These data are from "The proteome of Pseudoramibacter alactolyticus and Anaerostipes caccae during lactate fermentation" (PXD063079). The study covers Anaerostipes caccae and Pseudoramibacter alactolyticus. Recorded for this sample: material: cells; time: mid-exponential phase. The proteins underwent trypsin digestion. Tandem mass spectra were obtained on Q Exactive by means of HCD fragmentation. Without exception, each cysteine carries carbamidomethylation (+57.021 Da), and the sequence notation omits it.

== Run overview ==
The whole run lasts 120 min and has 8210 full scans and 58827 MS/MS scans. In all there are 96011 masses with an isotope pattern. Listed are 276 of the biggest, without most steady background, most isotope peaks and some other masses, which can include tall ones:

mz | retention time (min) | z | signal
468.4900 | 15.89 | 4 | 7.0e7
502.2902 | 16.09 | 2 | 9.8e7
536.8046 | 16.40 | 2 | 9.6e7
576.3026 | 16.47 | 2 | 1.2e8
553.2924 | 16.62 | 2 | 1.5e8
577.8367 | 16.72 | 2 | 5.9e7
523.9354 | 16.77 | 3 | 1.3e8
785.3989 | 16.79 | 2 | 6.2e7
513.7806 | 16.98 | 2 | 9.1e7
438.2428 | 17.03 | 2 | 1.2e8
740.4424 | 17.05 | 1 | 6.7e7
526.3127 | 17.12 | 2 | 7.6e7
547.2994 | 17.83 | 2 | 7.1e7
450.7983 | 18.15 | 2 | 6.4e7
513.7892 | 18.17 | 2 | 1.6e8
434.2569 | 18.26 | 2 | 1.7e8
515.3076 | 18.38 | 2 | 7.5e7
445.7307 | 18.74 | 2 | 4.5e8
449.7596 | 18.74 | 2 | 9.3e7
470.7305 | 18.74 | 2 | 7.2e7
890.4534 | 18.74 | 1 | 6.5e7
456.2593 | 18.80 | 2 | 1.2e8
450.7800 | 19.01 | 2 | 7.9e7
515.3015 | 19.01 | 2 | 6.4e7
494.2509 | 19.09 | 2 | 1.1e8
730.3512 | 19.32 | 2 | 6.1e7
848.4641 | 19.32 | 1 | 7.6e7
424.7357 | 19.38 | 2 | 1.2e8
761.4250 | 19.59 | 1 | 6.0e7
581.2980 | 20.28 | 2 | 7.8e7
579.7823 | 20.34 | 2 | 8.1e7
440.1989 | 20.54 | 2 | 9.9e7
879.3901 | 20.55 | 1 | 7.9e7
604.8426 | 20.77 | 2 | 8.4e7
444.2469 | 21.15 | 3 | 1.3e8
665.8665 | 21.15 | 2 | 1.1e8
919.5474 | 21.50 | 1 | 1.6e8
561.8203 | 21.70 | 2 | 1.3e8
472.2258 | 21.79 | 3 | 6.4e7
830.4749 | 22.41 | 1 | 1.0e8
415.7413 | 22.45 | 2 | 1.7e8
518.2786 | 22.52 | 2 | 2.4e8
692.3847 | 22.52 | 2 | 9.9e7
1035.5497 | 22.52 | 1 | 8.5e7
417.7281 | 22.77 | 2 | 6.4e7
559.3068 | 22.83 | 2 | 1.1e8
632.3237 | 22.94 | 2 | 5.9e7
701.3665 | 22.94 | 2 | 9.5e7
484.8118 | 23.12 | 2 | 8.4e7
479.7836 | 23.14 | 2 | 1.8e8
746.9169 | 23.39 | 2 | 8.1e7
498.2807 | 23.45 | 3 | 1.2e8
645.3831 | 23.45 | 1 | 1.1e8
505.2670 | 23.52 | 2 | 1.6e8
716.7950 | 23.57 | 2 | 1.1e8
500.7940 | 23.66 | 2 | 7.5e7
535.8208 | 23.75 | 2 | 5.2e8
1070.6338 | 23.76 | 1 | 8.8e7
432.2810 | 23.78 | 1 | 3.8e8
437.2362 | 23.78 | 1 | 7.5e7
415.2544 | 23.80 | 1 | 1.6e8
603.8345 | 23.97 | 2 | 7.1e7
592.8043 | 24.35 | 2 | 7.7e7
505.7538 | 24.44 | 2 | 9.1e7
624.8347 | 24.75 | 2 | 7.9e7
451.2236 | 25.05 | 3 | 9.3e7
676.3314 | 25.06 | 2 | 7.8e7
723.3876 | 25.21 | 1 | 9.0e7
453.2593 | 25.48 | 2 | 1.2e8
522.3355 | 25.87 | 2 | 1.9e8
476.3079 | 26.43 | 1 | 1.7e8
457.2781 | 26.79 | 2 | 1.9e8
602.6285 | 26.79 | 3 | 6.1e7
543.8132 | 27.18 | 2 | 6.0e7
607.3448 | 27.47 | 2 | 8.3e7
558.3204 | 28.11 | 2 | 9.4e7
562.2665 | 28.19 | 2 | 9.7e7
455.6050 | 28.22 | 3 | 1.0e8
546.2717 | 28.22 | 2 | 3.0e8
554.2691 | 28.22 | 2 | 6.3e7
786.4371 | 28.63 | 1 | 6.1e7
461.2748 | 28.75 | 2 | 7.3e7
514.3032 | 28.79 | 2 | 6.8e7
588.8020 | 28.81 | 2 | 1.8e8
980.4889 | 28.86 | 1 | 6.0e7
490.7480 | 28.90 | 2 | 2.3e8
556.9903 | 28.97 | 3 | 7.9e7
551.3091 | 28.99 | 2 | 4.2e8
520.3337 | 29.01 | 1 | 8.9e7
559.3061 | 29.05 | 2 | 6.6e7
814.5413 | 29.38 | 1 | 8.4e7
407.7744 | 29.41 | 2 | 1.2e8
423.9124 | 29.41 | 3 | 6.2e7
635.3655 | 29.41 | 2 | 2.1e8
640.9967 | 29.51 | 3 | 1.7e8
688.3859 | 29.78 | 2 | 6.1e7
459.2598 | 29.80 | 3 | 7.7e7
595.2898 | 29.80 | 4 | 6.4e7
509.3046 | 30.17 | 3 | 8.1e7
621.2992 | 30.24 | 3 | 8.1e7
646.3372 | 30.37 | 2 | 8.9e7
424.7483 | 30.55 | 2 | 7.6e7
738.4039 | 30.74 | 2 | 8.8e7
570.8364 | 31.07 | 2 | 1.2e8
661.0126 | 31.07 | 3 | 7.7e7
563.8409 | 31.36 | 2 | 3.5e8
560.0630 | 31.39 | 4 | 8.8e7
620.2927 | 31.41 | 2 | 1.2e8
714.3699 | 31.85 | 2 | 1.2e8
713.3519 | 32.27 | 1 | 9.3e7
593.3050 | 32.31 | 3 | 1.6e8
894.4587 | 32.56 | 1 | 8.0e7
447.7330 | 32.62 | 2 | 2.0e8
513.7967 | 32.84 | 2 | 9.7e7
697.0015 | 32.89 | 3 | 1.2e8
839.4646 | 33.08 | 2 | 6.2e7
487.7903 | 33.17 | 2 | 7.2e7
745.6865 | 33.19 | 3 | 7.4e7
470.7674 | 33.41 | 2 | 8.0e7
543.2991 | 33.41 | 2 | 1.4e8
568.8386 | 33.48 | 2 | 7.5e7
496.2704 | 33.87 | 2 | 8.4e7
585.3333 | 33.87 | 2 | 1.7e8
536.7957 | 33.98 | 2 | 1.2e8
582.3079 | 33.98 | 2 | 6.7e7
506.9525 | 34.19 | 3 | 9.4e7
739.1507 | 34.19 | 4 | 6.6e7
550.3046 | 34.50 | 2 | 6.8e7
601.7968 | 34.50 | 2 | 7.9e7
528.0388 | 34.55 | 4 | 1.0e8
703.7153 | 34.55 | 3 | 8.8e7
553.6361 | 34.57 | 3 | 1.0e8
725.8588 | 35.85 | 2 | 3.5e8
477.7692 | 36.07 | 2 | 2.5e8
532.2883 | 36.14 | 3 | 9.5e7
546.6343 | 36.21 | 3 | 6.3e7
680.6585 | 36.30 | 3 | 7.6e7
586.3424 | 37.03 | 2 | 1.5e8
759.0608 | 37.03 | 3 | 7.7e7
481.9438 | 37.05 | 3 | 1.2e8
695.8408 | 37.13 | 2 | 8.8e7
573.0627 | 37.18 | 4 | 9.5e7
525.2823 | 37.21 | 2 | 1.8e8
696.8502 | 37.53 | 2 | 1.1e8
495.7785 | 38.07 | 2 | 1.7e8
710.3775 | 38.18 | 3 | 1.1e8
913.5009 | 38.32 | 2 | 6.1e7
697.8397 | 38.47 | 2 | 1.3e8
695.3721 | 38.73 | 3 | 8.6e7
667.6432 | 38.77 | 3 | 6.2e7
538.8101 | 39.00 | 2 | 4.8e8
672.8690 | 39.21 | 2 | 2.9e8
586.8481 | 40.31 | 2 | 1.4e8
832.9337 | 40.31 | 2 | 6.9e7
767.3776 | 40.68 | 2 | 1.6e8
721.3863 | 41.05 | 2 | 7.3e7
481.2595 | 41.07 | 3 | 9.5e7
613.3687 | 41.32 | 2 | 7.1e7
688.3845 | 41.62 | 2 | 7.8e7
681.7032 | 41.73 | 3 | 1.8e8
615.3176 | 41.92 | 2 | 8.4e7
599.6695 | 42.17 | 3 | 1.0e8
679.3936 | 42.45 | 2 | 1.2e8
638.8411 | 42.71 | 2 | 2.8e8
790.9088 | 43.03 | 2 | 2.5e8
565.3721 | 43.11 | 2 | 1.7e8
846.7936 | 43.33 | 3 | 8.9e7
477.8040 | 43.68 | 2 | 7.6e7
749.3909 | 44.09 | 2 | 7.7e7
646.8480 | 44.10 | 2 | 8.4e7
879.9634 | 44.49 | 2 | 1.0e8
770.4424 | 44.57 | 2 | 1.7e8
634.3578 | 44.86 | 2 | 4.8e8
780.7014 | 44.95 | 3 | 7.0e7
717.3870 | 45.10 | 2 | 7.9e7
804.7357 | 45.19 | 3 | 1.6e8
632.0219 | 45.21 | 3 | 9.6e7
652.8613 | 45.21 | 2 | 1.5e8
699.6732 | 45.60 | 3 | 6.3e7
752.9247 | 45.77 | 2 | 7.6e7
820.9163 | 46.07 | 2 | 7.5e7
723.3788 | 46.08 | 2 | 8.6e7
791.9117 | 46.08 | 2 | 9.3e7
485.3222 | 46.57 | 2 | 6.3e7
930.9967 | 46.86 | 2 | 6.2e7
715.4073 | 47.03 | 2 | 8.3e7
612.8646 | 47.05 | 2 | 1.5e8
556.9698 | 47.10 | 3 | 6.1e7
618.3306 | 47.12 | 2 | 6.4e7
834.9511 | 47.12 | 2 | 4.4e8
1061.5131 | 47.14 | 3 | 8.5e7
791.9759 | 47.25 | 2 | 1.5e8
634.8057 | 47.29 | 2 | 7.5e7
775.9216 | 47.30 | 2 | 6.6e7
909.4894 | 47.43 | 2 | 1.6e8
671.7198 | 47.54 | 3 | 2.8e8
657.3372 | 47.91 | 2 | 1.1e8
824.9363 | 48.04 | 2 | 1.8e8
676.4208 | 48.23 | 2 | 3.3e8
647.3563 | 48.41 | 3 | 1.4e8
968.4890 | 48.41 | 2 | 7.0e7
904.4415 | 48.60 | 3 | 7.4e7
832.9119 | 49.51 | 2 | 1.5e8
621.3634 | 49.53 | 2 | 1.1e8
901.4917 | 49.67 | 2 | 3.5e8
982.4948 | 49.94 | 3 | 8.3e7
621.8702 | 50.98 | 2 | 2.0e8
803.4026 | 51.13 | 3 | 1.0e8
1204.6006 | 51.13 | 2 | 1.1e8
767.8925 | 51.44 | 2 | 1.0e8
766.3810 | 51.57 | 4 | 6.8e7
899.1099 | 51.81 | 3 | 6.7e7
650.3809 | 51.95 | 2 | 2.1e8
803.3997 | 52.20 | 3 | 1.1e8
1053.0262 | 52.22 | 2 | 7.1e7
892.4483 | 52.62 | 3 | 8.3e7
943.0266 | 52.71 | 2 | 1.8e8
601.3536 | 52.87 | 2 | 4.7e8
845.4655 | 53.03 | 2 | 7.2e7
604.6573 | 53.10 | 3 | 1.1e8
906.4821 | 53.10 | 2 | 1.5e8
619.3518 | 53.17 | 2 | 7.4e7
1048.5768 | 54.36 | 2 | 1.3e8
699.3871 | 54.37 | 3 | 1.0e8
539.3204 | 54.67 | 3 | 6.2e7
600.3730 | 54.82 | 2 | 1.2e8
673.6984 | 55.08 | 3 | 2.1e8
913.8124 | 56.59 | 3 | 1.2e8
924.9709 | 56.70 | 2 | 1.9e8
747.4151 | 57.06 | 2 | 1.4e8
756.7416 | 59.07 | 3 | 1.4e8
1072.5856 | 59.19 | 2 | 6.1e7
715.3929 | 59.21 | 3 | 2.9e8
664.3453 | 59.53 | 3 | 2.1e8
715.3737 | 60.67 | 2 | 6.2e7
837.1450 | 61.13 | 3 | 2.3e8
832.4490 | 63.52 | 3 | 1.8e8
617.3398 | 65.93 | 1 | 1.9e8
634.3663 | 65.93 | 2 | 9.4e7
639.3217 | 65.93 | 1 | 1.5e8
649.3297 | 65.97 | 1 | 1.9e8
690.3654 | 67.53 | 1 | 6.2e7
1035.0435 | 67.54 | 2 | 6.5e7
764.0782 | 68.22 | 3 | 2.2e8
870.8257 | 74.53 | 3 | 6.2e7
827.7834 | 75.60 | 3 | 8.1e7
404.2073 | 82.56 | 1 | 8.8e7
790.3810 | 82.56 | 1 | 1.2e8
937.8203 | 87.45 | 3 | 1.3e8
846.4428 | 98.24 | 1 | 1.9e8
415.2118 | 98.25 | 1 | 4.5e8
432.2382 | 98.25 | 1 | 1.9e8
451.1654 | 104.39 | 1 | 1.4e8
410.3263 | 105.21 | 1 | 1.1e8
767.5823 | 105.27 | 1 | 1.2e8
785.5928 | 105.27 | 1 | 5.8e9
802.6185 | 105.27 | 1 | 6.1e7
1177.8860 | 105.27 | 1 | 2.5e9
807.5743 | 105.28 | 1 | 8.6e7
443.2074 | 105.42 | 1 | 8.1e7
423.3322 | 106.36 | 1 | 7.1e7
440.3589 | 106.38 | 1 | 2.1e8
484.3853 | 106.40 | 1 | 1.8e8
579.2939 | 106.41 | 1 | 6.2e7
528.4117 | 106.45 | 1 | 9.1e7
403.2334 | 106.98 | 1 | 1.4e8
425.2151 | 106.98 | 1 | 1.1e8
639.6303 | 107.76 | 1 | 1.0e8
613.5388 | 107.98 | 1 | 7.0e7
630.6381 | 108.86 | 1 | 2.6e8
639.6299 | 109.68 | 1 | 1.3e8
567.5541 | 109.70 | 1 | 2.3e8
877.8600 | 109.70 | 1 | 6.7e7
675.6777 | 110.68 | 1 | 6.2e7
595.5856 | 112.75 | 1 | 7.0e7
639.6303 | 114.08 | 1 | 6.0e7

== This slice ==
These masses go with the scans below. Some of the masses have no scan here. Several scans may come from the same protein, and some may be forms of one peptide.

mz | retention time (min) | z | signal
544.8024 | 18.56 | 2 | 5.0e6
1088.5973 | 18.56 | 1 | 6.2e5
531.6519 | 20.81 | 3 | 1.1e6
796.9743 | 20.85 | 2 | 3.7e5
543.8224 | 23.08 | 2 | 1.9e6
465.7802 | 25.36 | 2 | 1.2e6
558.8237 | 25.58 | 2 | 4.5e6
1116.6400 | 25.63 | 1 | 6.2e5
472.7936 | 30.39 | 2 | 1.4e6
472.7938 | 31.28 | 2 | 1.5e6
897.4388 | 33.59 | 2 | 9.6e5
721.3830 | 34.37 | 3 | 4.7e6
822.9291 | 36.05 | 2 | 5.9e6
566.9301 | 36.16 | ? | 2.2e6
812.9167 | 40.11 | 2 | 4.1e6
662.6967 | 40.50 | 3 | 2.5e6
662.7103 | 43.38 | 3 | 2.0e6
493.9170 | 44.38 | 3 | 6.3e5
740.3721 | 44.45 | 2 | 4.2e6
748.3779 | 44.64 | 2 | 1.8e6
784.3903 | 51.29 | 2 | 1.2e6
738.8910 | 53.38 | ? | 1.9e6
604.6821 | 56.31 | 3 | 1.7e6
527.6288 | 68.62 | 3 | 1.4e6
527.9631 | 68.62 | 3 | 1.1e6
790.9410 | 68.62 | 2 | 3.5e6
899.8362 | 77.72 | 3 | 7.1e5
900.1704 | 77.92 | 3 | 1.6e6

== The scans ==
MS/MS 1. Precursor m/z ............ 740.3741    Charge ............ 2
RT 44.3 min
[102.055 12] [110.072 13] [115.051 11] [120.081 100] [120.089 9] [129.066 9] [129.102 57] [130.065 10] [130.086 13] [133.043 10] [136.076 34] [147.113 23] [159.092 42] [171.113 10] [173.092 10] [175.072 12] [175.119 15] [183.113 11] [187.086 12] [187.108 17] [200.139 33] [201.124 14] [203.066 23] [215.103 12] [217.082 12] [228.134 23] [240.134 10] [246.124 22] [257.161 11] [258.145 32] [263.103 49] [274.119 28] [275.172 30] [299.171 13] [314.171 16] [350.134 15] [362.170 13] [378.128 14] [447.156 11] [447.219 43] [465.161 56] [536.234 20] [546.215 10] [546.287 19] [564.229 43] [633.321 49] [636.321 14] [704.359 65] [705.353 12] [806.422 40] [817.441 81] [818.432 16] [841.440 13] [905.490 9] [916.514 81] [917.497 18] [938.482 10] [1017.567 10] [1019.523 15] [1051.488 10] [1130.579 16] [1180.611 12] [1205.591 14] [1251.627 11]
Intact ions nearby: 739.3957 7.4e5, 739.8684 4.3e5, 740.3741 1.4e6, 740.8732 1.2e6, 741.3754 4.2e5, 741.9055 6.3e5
Proposed peptide: SDFDVVLASVGDQK (confidence 99%)
Ions assigned: 120.081 imm(F), 129.102 y1-H2O, 130.086 y1-NH3, 147.113 y1, 175.072 a2, 187.108 internal-SV, 203.066 b2, 215.103 internal-DV, 257.161 y2-H2O, 258.145 y2-NH3, 263.103 internal-DF, 275.172 y2, 314.171 internal-DVV, 350.134 b3, 362.170 internal-FDV, 378.128 internal-DFD, 447.156 b4-H2O, 447.219 y4, 465.161 b4, 536.234 a5, 546.215 b5-H2O, 546.287 y5, 564.229 b5, 633.321 y6, 704.359 y7, 817.441 y8, 916.514 y9

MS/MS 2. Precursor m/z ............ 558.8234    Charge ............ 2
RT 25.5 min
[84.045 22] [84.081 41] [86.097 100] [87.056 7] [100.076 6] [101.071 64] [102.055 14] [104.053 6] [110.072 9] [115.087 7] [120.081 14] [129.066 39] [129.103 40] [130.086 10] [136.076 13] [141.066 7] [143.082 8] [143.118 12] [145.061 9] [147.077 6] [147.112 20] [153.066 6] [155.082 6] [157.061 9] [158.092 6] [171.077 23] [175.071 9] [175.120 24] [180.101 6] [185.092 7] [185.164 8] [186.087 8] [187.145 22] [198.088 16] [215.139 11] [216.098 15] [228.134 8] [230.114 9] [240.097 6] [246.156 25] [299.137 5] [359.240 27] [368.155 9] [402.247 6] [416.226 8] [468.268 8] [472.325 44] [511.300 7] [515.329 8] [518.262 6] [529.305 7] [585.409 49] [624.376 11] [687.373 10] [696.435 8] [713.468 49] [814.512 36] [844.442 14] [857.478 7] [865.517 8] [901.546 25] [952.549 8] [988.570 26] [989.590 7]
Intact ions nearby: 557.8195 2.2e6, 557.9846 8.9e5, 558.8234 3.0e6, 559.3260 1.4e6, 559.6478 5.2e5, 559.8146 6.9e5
Proposed peptide: GASSTQLLIAR (confidence 99%)
Ions assigned: 84.045 imm(Q-NH3), 86.097 imm(L/I), 101.071 a2, 129.066 b2, 147.077 internal-SS-CO, 157.061 internal-SS-H2O, 158.092 y1-NH3, 175.071 internal-SS, 175.120 y1, 198.088 b3-H2O, 216.098 b3, 230.114 internal-TQ, 246.156 y2, 359.240 y3, 472.325 y4, 585.409 y5, 696.435 y6-NH3, 713.468 y6, 814.512 y7, 901.546 y8, 988.570 y9

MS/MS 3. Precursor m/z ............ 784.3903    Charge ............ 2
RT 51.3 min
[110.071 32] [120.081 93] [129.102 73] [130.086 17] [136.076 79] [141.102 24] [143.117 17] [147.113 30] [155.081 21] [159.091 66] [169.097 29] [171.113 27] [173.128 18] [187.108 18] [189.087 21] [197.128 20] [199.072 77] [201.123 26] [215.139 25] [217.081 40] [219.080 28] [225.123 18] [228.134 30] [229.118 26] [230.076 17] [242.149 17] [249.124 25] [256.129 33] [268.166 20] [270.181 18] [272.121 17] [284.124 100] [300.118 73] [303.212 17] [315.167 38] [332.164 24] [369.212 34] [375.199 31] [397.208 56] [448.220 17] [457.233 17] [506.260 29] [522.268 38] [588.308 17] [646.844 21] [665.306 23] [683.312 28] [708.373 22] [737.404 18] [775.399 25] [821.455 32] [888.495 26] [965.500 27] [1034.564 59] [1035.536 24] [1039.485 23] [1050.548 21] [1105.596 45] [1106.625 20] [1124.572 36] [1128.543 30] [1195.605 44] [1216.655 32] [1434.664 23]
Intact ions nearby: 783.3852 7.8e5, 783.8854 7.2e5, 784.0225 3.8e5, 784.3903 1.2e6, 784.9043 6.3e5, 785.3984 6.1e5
Proposed peptide: none found

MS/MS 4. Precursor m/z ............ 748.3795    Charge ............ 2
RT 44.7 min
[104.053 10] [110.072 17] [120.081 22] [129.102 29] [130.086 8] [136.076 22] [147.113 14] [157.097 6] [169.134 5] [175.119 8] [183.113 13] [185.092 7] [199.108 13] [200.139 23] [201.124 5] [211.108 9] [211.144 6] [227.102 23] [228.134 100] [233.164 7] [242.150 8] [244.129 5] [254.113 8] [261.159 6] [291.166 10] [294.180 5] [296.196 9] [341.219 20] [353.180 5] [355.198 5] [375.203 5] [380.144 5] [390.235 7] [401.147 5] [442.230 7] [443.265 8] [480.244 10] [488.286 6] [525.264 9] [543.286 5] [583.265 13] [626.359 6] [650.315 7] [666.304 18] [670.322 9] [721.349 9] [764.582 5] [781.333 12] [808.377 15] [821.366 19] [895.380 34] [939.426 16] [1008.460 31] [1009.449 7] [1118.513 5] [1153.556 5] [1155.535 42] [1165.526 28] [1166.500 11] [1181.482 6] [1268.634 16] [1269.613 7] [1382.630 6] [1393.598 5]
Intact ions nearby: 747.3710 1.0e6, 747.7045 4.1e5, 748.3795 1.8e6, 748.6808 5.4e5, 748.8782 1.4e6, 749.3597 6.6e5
Proposed peptide: INIFLNDGEGEFK (confidence 99%)
Ions assigned: 120.081 imm(F), 129.102 y1-H2O, 130.086 y1-NH3, 147.113 y1, 200.139 a2, 211.108 b2-NH3, 228.134 b2, 233.164 internal-IF-CO, 261.159 internal-IF, 294.180 y2, 341.219 b3, 375.203 internal-NIF, 480.244 y4, 488.286 b4, 666.304 y6, 781.333 y7, 895.380 y8, 1008.460 y9, 1155.535 y10, 1268.634 y11

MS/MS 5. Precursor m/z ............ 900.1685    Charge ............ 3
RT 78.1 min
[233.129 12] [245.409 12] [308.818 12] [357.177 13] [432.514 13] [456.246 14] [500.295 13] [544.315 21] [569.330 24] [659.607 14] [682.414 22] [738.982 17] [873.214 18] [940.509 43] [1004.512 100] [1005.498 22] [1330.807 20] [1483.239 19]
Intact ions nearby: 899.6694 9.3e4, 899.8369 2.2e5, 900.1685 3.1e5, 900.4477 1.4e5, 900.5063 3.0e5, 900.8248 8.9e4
Proposed peptide: GLADVLLPYGIIVNAIAP[Oxidation]GPTATSMVK isolated at M+1 (confidence 35%); or GLADVLLPYGIIVNAIAPGPTATSM[Oxidation]VK isolated at M+1 (confidence 20%); or GLADVLLPYGIIVN[Deamidated]AIAPGPTATSM[Oxidation]VK (confidence 5%); or anything else (confidence 40%)
Ions assigned for the leading candidate: 357.177 b4, 456.246 b5, 544.315 internal-PYGII, 569.330 b6, 682.414 b7, 1004.512 y10

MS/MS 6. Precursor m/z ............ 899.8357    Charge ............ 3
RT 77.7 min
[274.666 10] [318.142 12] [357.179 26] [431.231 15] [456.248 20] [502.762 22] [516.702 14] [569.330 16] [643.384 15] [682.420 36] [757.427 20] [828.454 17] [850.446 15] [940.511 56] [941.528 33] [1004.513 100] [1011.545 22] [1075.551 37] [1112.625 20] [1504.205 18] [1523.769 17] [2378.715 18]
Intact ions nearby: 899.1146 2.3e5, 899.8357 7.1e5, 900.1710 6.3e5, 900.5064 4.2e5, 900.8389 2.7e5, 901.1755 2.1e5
Proposed peptide: GLADVLLPYGIIVNAIAPGPTATSM[Oxidation]VK (confidence 90%)
Ions assigned: 357.179 b4, 431.231 internal-LPYG, 456.248 b5, 502.762 y10(2+), 569.330 b6, 643.384 internal-PYGIIV, 682.420 b7, 850.446 y8, 940.511 y10-CH4SO, 1004.513 y10, 1075.551 y11, 1112.625 b11

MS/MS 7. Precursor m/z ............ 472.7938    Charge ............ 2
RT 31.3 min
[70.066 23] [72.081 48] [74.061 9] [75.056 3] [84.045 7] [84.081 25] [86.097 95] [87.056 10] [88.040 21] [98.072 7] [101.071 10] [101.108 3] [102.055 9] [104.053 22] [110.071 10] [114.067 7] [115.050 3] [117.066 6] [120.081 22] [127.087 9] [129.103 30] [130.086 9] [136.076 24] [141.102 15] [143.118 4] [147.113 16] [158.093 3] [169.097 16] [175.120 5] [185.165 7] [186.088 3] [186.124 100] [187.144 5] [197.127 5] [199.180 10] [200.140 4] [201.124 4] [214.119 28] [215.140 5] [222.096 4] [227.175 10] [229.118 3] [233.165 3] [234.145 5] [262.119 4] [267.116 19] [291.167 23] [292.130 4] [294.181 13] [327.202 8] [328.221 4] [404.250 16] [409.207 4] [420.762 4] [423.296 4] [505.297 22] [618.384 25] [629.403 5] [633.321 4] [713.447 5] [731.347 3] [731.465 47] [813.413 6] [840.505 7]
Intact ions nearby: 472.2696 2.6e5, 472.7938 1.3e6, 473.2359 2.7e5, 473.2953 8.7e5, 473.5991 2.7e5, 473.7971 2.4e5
Proposed peptide: NVLLTLGSK (confidence 99%)
Ions assigned: 72.081 imm(V), 74.061 imm(T), 84.081 imm(K-NH3), 86.097 imm(L/I), 87.056 a1, 101.108 imm(K), 129.103 y1-H2O, 130.086 y1-NH3, 147.113 y1, 186.124 a2, 187.144 internal-LT-CO, 197.127 internal-LT-H2O, 199.180 internal-LL-CO, 214.119 b2, 215.140 internal-LT, 227.175 internal-LL, 234.145 y2, 291.167 y3, 327.202 b3, 328.221 internal-LLT, 404.250 y4, 505.297 y5, 618.384 y6, 731.465 y7

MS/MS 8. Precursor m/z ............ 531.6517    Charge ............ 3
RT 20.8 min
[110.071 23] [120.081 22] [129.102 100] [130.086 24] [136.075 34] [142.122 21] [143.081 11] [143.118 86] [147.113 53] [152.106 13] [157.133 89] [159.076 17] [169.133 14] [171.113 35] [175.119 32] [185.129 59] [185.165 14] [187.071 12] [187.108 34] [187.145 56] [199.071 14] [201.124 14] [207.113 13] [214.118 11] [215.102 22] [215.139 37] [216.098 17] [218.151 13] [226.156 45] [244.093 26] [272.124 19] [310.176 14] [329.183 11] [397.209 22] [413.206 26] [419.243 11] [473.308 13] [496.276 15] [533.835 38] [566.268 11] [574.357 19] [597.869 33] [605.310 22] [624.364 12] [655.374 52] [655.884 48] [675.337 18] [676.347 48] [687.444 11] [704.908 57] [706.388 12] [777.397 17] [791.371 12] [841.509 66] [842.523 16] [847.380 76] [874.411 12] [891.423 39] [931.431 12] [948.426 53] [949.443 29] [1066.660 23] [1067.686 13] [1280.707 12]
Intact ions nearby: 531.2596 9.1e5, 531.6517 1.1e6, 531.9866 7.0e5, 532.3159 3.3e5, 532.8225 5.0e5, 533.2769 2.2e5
Proposed peptide: ALVDGAPKPLKEGVAK (confidence 90%)
Ions assigned: 129.102 y1-H2O, 130.086 y1-NH3, 147.113 y1, 157.133 a2, 185.129 b2, 201.124 y2-NH3, 218.151 y2, 244.093 internal-DGA, 272.124 internal-VDG, 533.835 y10(2+), 597.869 y12(2+), 655.374 y13(2+), 704.908 y14(2+), 841.509 y8, 1066.660 y10

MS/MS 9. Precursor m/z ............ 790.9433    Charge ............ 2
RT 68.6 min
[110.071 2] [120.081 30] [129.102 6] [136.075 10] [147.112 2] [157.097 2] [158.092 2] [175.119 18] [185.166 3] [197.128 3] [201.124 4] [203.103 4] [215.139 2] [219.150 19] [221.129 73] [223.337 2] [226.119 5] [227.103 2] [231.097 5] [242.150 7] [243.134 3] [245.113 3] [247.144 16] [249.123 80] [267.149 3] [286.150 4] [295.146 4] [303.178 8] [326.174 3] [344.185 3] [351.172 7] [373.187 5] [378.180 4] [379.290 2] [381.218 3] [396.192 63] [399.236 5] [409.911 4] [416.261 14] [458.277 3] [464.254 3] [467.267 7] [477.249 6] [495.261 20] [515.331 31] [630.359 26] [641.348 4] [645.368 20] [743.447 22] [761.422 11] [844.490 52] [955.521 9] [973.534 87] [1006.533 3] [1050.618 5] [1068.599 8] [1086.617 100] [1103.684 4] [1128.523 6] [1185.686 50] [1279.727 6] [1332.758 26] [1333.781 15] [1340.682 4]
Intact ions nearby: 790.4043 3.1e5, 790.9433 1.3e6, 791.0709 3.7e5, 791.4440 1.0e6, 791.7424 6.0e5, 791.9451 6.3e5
Proposed peptide: TFFVLETLDVLQR (confidence 99%)
Ions assigned: 120.081 imm(F), 158.092 y1-NH3, 175.119 y1, 197.128 internal-TL-H2O, 203.103 internal-ET-CO, 215.139 internal-TL, 219.150 internal-FV-CO, 221.129 a2, 231.097 internal-ET, 242.150 internal-LQ, 243.134 internal-LE, 247.144 internal-FV, 249.123 b2, 267.149 internal-FF-CO, 286.150 y2-NH3, 295.146 internal-FF, 303.178 y2, 378.180 b3-H2O, 396.192 b3, 399.236 y3-NH3, 416.261 y3, 467.267 a4, 477.249 b4-H2O, 495.261 b4, 515.331 y4, 630.359 y5, 743.447 y6, 844.490 y7, 955.521 y8-H2O, 973.534 y8, 1068.599 y9-H2O, 1086.617 y9, 1185.686 y10, 1332.758 y11

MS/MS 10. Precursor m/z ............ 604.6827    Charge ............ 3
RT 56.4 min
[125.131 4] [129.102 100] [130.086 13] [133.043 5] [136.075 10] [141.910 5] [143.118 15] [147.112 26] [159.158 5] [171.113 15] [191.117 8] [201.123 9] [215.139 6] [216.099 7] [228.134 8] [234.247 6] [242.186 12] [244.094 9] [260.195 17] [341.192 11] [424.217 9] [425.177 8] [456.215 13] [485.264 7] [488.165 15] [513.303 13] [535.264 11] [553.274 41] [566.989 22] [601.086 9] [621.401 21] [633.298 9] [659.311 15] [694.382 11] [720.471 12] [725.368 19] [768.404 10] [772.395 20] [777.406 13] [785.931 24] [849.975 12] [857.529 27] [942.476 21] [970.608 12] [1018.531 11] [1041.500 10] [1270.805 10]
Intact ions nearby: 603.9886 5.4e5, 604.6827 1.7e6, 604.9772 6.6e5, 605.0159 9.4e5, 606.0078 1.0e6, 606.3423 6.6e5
Proposed peptide: IKNEEDILHVLTFLK (confidence 99%)
Ions assigned: 129.102 y1-H2O, 130.086 y1-NH3, 147.112 y1, 242.186 b2, 260.195 y2, 485.264 b4, 488.165 internal-NEED, 566.989 y14(3+), 621.401 y5, 694.382 b12-H2O(2+), 720.471 y6, 768.404 b13-NH3(2+), 777.406 y13-NH3(2+), 785.931 y13(2+), 849.975 y14(2+), 857.529 y7, 970.608 y8

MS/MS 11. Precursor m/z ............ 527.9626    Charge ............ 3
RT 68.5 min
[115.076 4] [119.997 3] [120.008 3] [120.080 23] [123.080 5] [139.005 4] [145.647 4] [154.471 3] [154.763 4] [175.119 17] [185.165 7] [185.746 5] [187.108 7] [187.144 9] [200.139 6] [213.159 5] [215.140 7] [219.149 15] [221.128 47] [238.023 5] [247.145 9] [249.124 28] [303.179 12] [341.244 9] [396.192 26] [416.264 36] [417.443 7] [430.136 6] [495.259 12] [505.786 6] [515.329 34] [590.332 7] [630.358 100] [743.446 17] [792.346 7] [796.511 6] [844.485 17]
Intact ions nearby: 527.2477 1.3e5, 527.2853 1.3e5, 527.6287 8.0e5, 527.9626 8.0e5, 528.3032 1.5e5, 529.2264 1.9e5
Proposed peptide: TFFVLETLDVLQR isolated at M+1 (confidence 99%)
Ions assigned: 120.080 imm(F), 175.119 y1, 185.165 internal-VL-CO, 187.144 internal-TL-CO, 213.159 internal-VL, 215.140 internal-TL, 219.149 internal-FV-CO, 221.128 a2, 247.145 internal-FV, 249.124 b2, 303.179 y2, 396.192 b3, 416.264 y3, 495.259 b4, 515.329 y4, 590.332 b5-H2O, 630.358 y5, 743.446 y6, 844.485 y7

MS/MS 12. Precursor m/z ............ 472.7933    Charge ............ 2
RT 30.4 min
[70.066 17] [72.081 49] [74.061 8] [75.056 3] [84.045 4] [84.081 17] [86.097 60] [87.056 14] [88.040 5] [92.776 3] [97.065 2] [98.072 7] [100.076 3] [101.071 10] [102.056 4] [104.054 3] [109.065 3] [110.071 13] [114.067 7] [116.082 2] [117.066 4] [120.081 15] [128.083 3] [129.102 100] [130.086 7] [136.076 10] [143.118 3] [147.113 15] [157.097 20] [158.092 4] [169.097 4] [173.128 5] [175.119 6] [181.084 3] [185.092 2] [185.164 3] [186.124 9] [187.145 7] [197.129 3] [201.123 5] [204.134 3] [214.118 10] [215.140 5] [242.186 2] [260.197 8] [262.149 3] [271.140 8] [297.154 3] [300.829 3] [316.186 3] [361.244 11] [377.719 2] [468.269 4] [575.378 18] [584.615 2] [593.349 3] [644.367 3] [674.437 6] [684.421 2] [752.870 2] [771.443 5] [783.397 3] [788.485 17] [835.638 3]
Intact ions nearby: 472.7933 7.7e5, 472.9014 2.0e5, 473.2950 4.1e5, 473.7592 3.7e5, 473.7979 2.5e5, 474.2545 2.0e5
Proposed peptide: GVNVTLTLK (confidence 99%)
Ions assigned: 72.081 imm(V), 74.061 imm(T), 84.081 imm(K-NH3), 86.097 imm(L/I), 87.056 imm(N), 129.102 a2, 130.086 y1-NH3, 147.113 y1, 157.097 b2, 173.128 internal-VT-CO, 186.124 internal-VN-CO, 187.145 internal-TL-CO, 197.129 internal-TL-H2O, 201.123 internal-VT, 214.118 internal-VN, 215.140 internal-TL, 242.186 y2-H2O, 260.197 y2, 271.140 b3, 316.186 internal-TLT, 361.244 y3, 575.378 y5, 674.437 y6, 788.485 y7

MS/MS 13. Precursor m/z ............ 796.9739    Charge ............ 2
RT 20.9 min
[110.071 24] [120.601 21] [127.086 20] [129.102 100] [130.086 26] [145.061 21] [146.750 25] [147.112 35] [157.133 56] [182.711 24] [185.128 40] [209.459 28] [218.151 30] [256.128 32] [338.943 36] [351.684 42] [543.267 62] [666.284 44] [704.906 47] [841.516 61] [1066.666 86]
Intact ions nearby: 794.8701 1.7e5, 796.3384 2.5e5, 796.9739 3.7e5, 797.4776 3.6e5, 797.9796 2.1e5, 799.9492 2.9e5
Same neutral mass as scan 8, in a different charge state and at about the same time. Shared peaks include that scan's b2, y1, y2, y8, y10 and y14(2+).
Proposed peptide: ALVDGAPKPLKEGVAK (confidence 90%)
Ions assigned: 129.102 y1-H2O, 130.086 y1-NH3, 147.112 y1, 157.133 a2, 185.128 b2, 218.151 y2, 704.906 y14(2+), 841.516 y8, 1066.666 y10

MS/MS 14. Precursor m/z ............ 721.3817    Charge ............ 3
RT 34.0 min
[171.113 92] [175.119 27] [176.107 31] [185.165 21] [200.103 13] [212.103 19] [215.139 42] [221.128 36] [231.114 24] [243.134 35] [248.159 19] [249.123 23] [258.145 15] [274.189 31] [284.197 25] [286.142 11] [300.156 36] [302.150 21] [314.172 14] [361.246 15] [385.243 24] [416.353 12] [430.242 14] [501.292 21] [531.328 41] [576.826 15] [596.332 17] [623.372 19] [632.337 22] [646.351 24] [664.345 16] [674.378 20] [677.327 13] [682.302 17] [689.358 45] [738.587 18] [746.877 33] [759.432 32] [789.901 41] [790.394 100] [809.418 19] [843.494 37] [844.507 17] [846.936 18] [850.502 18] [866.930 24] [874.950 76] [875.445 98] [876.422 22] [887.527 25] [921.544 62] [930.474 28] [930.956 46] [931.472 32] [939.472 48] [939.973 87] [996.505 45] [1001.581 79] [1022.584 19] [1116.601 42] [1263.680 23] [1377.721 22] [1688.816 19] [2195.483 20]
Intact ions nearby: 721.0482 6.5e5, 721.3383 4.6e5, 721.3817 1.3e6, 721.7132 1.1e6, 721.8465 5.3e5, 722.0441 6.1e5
Proposed peptide: unidentified

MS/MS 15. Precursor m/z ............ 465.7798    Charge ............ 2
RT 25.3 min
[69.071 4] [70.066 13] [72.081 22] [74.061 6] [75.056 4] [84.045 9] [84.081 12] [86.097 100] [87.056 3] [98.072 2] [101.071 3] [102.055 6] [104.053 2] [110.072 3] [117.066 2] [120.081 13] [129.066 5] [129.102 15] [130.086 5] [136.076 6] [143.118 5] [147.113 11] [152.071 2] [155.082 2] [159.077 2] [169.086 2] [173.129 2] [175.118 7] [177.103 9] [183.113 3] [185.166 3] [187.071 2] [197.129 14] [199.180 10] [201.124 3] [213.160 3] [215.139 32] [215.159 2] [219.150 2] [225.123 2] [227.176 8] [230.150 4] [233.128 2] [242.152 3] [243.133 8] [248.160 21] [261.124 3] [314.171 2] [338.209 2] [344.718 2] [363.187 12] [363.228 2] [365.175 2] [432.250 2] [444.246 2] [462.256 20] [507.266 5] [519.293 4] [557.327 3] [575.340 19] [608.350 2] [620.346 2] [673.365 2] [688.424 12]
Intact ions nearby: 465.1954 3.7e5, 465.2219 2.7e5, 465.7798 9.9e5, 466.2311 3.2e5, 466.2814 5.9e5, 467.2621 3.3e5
Proposed peptide: EIIIVDTK (confidence 99%)
Ions assigned: 72.081 imm(V), 74.061 imm(T), 84.045 imm(E-H2O), 84.081 imm(K-NH3), 86.097 imm(L/I), 102.055 a1, 129.102 y1-H2O, 130.086 y1-NH3, 147.113 y1, 185.166 internal-IV-CO, 199.180 internal-II-CO, 213.160 internal-IV, 215.139 a2, 225.123 b2-H2O, 227.176 internal-II, 230.150 y2-H2O, 243.133 b2, 248.160 y2, 338.209 b3-H2O, 344.718 y6(2+), 363.187 y3, 444.246 y4-H2O, 462.256 y4, 557.327 y5-H2O, 575.340 y5, 688.424 y6

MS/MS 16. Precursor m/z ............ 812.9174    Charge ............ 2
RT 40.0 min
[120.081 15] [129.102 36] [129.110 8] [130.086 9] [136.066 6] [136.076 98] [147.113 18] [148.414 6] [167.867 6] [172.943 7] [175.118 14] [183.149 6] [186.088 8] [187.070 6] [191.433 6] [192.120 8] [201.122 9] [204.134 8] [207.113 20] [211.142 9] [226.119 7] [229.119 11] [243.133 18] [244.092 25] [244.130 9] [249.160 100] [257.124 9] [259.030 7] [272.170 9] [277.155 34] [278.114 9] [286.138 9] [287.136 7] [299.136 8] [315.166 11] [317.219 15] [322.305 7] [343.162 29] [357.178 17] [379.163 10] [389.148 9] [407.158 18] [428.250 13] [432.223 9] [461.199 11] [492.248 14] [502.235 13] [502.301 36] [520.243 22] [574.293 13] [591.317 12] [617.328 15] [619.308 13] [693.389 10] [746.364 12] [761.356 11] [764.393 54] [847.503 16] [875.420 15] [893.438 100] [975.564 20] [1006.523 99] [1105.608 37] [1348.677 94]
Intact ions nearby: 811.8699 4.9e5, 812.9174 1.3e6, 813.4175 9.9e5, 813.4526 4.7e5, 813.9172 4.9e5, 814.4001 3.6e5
Proposed peptide: LYGGEVIEFDGQAVK (confidence 99%)
Ions assigned: 120.081 imm(F), 129.102 y1-H2O, 130.086 y1-NH3, 136.076 imm(Y), 147.113 y1, 186.088 internal-GQ, 187.070 internal-GE, 201.122 internal-EV-CO, 229.119 internal-EV, 243.133 internal-IE, 244.092 internal-GGE, 249.160 a2, 257.124 internal-GQA, 277.155 b2, 278.114 internal-YGG, 286.138 internal-GEV, 317.219 y3, 343.162 internal-GGEV, 407.158 internal-YGGE, 428.250 y4-NH3, 492.248 a5, 502.235 b5-H2O, 502.301 y5, 520.243 b5, 591.317 a6, 617.328 y6, 619.308 b6, 764.393 y7, 875.420 y8-H2O, 893.438 y8, 1006.523 y9, 1105.608 y10, 1348.677 y13

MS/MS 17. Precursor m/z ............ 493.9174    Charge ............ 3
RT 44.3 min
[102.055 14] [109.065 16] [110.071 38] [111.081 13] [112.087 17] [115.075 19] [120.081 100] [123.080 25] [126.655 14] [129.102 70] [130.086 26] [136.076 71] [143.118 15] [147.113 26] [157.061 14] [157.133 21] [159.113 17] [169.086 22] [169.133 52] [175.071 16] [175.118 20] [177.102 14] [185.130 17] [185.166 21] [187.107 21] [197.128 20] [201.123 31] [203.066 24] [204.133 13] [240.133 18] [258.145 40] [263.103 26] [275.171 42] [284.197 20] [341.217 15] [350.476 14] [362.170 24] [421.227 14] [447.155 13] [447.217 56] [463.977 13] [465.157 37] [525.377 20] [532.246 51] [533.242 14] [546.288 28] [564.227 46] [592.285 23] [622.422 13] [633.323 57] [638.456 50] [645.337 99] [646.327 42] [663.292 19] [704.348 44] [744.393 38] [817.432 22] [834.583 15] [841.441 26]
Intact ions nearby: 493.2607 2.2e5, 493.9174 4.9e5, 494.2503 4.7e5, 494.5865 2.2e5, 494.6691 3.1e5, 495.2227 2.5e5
The same neutral mass as scan 1, at another charge and at about the same time. Recurring here: scan 1's b5, y1, y2, y4, y5, y6, y7 and y8.
Proposed peptide: SDFDVVLASVGDQK (confidence 99%)
Ions assigned: 120.081 imm(F), 129.102 y1-H2O, 130.086 y1-NH3, 147.113 y1, 175.071 a2, 203.066 b2, 258.145 y2-NH3, 275.171 y2, 284.197 internal-VLA, 362.170 internal-FDV, 447.155 b4-H2O, 447.217 y4, 465.157 b4, 546.288 y5, 564.227 b5, 633.323 y6, 663.292 b6, 704.348 y7, 817.432 y8

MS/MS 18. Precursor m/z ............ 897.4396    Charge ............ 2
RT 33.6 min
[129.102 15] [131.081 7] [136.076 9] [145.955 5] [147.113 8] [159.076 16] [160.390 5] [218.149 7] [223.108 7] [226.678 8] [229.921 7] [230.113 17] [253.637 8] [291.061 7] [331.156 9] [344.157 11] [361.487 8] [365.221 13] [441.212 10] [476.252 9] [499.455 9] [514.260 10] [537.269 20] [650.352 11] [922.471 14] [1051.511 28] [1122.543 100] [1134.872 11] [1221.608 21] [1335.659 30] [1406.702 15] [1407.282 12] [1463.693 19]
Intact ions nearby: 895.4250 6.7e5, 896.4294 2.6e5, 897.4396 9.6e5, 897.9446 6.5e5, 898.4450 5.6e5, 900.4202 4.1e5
Proposed peptide: SAATGANVAESNALGDFAK (confidence 99%)
Ions assigned: 129.102 y1-H2O, 131.081 a2, 147.113 y1, 159.076 b2, 218.149 y2, 230.113 b3, 331.156 b4, 344.157 internal-TGAN, 365.221 y3, 441.212 b6-H2O, 537.269 y5, 650.352 y6, 922.471 y9, 1051.511 y10, 1122.543 y11, 1221.608 y12, 1335.659 y13, 1406.702 y14, 1463.693 y15

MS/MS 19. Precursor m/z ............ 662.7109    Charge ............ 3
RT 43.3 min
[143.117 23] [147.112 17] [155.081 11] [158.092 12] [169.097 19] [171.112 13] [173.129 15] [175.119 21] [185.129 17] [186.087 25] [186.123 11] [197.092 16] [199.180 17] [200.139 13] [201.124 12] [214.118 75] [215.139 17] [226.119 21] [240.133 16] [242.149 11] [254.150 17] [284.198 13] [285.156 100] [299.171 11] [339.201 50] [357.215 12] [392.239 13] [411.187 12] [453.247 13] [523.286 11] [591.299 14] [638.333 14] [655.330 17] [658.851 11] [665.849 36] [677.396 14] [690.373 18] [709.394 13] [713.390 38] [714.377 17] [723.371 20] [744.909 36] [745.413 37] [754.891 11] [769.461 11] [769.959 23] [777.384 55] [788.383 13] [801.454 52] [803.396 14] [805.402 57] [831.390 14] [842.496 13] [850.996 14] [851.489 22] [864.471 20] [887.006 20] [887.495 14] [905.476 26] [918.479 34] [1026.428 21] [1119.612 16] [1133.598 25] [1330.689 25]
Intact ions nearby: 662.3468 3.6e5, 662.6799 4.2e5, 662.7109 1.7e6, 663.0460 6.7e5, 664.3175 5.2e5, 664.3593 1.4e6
Proposed peptide: VNAVLATALNIKPVM[Oxidation]EGTK isolated at M+1 (confidence 85%); or anything else (confidence 15%)
Ions assigned: 147.112 y1, 186.123 a2, 197.092 b2-NH3, 214.118 b2, 284.198 internal-AVL, 285.156 b3, 299.171 internal-ALN, 357.215 internal-LATA, 453.247 y8(2+), 677.396 y13-CH4SO(2+), 709.394 y13(2+), 713.390 y7-CH4SO, 744.909 y14(2+), 745.413 y14(2+) isotope, 777.384 y7, 801.454 y15(2+), 850.996 y16(2+), 905.476 y8

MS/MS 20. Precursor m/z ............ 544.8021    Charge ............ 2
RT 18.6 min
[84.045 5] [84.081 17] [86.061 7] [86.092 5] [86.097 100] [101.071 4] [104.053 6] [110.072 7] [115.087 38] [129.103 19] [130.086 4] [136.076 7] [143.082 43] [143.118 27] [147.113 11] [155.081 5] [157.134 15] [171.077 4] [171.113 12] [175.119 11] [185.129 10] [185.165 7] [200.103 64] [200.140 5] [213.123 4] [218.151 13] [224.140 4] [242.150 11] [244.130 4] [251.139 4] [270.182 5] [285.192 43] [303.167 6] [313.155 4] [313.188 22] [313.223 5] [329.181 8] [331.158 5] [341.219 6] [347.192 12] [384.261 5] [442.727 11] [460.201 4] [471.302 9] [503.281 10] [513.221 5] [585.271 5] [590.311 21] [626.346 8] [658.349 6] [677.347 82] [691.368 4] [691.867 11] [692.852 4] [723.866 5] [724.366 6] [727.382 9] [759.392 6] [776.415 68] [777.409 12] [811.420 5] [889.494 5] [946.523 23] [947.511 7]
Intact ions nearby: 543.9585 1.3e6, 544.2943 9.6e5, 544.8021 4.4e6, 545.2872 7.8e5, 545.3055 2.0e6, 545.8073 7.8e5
Proposed peptide: AAGLVSSGVEAK (confidence 99%)
Ions assigned: 84.045 imm(E-H2O), 84.081 imm(K-NH3), 86.097 imm(L/I), 115.087 a2, 129.103 y1-H2O, 130.086 y1-NH3, 143.082 b2, 143.118 internal-GL-CO, 147.113 y1, 171.113 internal-GL, 200.103 b3, 200.140 y2-H2O, 218.151 y2, 242.150 internal-AGL, 244.130 internal-SGV, 270.182 internal-GLV, 285.192 a4, 313.188 b4, 329.181 y3-H2O, 341.219 internal-AGLV, 347.192 y3, 503.281 y5, 590.311 y6, 677.347 y7, 759.392 y8-NH3, 776.415 y8, 889.494 y9, 946.523 y10

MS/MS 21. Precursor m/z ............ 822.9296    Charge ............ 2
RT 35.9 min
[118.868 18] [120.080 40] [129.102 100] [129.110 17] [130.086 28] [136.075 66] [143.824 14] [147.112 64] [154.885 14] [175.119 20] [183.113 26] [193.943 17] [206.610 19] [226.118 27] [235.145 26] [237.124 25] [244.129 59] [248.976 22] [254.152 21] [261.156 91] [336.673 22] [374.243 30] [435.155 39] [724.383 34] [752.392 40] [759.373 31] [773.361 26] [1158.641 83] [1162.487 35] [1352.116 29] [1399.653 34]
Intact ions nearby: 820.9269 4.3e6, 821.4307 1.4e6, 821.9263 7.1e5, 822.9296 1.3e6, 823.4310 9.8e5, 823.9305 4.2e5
Proposed peptide: no peptide assigned

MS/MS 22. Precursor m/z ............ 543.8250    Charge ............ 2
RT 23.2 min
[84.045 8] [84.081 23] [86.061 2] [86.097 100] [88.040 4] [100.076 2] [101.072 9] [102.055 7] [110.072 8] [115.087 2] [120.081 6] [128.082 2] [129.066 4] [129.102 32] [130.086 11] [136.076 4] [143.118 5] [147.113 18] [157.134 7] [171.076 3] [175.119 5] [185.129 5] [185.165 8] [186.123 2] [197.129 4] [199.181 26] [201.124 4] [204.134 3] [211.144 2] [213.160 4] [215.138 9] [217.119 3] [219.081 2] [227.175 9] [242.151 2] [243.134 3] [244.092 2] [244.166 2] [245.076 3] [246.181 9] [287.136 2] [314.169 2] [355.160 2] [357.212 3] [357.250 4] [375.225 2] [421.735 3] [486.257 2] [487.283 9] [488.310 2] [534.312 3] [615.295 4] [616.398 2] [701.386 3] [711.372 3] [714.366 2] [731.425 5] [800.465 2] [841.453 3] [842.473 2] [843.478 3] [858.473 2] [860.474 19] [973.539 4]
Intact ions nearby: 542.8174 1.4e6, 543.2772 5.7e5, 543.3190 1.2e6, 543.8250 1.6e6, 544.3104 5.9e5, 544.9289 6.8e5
Proposed peptide: LLEDKLEVK (confidence 99%)
Ions assigned: 84.045 imm(E-H2O), 84.081 imm(K-NH3), 86.097 imm(L/I), 88.040 imm(D), 102.055 imm(E), 129.102 y1-H2O, 130.086 y1-NH3, 147.113 y1, 199.181 a2, 215.138 internal-LE-CO, 227.175 b2, 243.134 internal-LE, 245.076 internal-ED, 246.181 y2, 357.212 y3-H2O, 375.225 y3, 421.735 y7-H2O(2+), 486.257 internal-LEDK, 487.283 y8(2+), 488.310 y4, 616.398 y5, 731.425 y6, 841.453 b7, 842.473 y7-H2O, 843.478 y7-H2O isotope, 860.474 y7, 973.539 y8

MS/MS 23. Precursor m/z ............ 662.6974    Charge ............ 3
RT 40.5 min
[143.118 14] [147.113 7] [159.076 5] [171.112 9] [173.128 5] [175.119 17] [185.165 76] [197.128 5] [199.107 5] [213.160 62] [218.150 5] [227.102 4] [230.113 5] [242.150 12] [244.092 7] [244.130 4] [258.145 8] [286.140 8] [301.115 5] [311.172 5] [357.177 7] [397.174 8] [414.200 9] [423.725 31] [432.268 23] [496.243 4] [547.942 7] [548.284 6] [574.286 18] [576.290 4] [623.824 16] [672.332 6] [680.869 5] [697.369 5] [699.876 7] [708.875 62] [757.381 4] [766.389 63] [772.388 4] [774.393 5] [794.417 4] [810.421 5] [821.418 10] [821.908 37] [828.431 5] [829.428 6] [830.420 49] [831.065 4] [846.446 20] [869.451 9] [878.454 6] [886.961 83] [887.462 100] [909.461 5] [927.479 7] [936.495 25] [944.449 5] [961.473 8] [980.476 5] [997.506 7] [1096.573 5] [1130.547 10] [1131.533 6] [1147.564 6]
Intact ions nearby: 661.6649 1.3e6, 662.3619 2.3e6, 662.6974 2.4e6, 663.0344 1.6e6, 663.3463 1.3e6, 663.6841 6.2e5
Proposed peptide: IVIQDGLVSVDGEIDTRR isolated at M+1 (confidence 99%)
Ions assigned: 143.118 internal-GL-CO, 171.112 internal-GL, 175.119 y1, 185.165 a2, 213.160 b2, 242.150 internal-IQ, 244.092 internal-QD, 286.140 internal-DGL, 301.115 internal-QDG, 357.177 internal-IQD, 414.200 internal-IQDG, 423.725 y7(2+), 432.268 y3, 574.286 y10(2+), 623.824 y11(2+), 699.876 y13-H2O(2+), 708.875 y13(2+), 757.381 y14-H2O(2+), 766.389 y14(2+), 772.388 y6-NH3, 821.418 y15-H2O(2+), 821.908 y15-NH3(2+), 828.431 y7-H2O, 829.428 y7-H2O isotope, 830.420 y15(2+), 846.446 y7, 878.454 y16-NH3(2+), 886.961 y16(2+), 887.462 y16(2+) isotope, 936.495 y17(2+), 944.449 y8-NH3, 961.473 y8, 1130.547 y10-NH3, 1147.564 y10

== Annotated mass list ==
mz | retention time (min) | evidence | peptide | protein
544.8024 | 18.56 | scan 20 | AAGLVSSGVEAK | Uncharacterized protein (B0MGR4)
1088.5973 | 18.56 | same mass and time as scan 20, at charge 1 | AAGLVSSGVEAK | Uncharacterized protein (B0MGR4)
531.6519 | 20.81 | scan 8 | ALVDGAPKPLKEGVAK | rplL
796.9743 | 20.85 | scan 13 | ALVDGAPKPLKEGVAK | rplL
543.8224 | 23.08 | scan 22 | LLEDKLEVK | EDD domain protein, DegV family (B0M9I8)
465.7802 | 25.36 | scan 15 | EIIIVDTK | EDD domain protein, DegV family (B0M9I8)
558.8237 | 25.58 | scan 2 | GASSTQLLIAR | EDD domain protein, DegV family (B0M9I8)
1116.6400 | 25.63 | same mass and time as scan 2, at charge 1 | GASSTQLLIAR | EDD domain protein, DegV family (B0M9I8)
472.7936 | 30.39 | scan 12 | GVNVTLTLK | pfkB
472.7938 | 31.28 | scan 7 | NVLLTLGSK | pfkB
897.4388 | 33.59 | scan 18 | SAATGANVAESNALGDFAK | pfkB
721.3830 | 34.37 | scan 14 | unknown | -
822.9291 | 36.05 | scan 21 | unknown | -
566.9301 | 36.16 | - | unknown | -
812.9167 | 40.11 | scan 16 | LYGGEVIEFDGQAVK | Uncharacterized protein (B0MGR4)
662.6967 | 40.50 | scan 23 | IVIQDGLVSVDGEIDTRR isolated at M+1 | Uncharacterized protein (B0MGR4)
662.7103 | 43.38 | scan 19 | VNAVLATALNIKPVM[Oxidation]EGTK isolated at M+1 | EDD domain protein, DegV family (B0M9I8)
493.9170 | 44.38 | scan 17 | SDFDVVLASVGDQK | rplL
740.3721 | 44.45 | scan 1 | SDFDVVLASVGDQK | rplL
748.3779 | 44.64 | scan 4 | INIFLNDGEGEFK | pfkB
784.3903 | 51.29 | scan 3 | unknown | -
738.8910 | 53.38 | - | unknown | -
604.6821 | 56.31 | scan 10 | IKNEEDILHVLTFLK | pfkB
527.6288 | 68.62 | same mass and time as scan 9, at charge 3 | TFFVLETLDVLQR | EDD domain protein, DegV family (B0M9I8)
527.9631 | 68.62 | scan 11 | TFFVLETLDVLQR isolated at M+1 | EDD domain protein, DegV family (B0M9I8)
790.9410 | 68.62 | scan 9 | TFFVLETLDVLQR | EDD domain protein, DegV family (B0M9I8)
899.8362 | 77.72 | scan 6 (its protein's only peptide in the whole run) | GLADVLLPYGIIVNAIAPGPTATSM[Oxidation]VK | Oxidoreductase, short chain dehydrogenase/reductase family protein (B0M996) (rests on one peptide)
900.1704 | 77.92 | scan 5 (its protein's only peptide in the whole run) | GLADVLLPYGIIVNAIAP[Oxidation]GPTATSMVK isolated at M+1 (only a guess) | Oxidoreductase, short chain dehydrogenase/reductase family protein (B0M996), if the peptide is right (rests on one peptide)

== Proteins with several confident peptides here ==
- Scans 1, 8, 13 and 17: 2 peptides of Large ribosomal subunit protein bL12 (rplL, E6MHS8, Pseudoramibacter alactolyticus). These scans cover residues 57-70 and 90-105 of its 125 residues.
- Scans 2, 9, 11, 15, 19 and 22: 5 peptides of EDD domain protein, DegV family (ANACAC_00156, B0M9I8, Anaerostipes caccae). These scans cover residues 118-128, 156-168, 175-193 and 246-262 of its 278 residues.
- Scans 4, 7, 10, 12 and 18: 5 peptides of Tagatose-6-phosphate kinase (pfkB, B0MEG3, Anaerostipes caccae). These scans cover residues 59-67, 109-121, 214-228, 234-242 and 294-312 of its 327 residues.
- Scans 16, 20 and 23: 3 peptides of Uncharacterized protein (ANACAC_02783, B0MGR4, Anaerostipes caccae). These scans cover residues 19-48 and 52-66 of its 69 residues.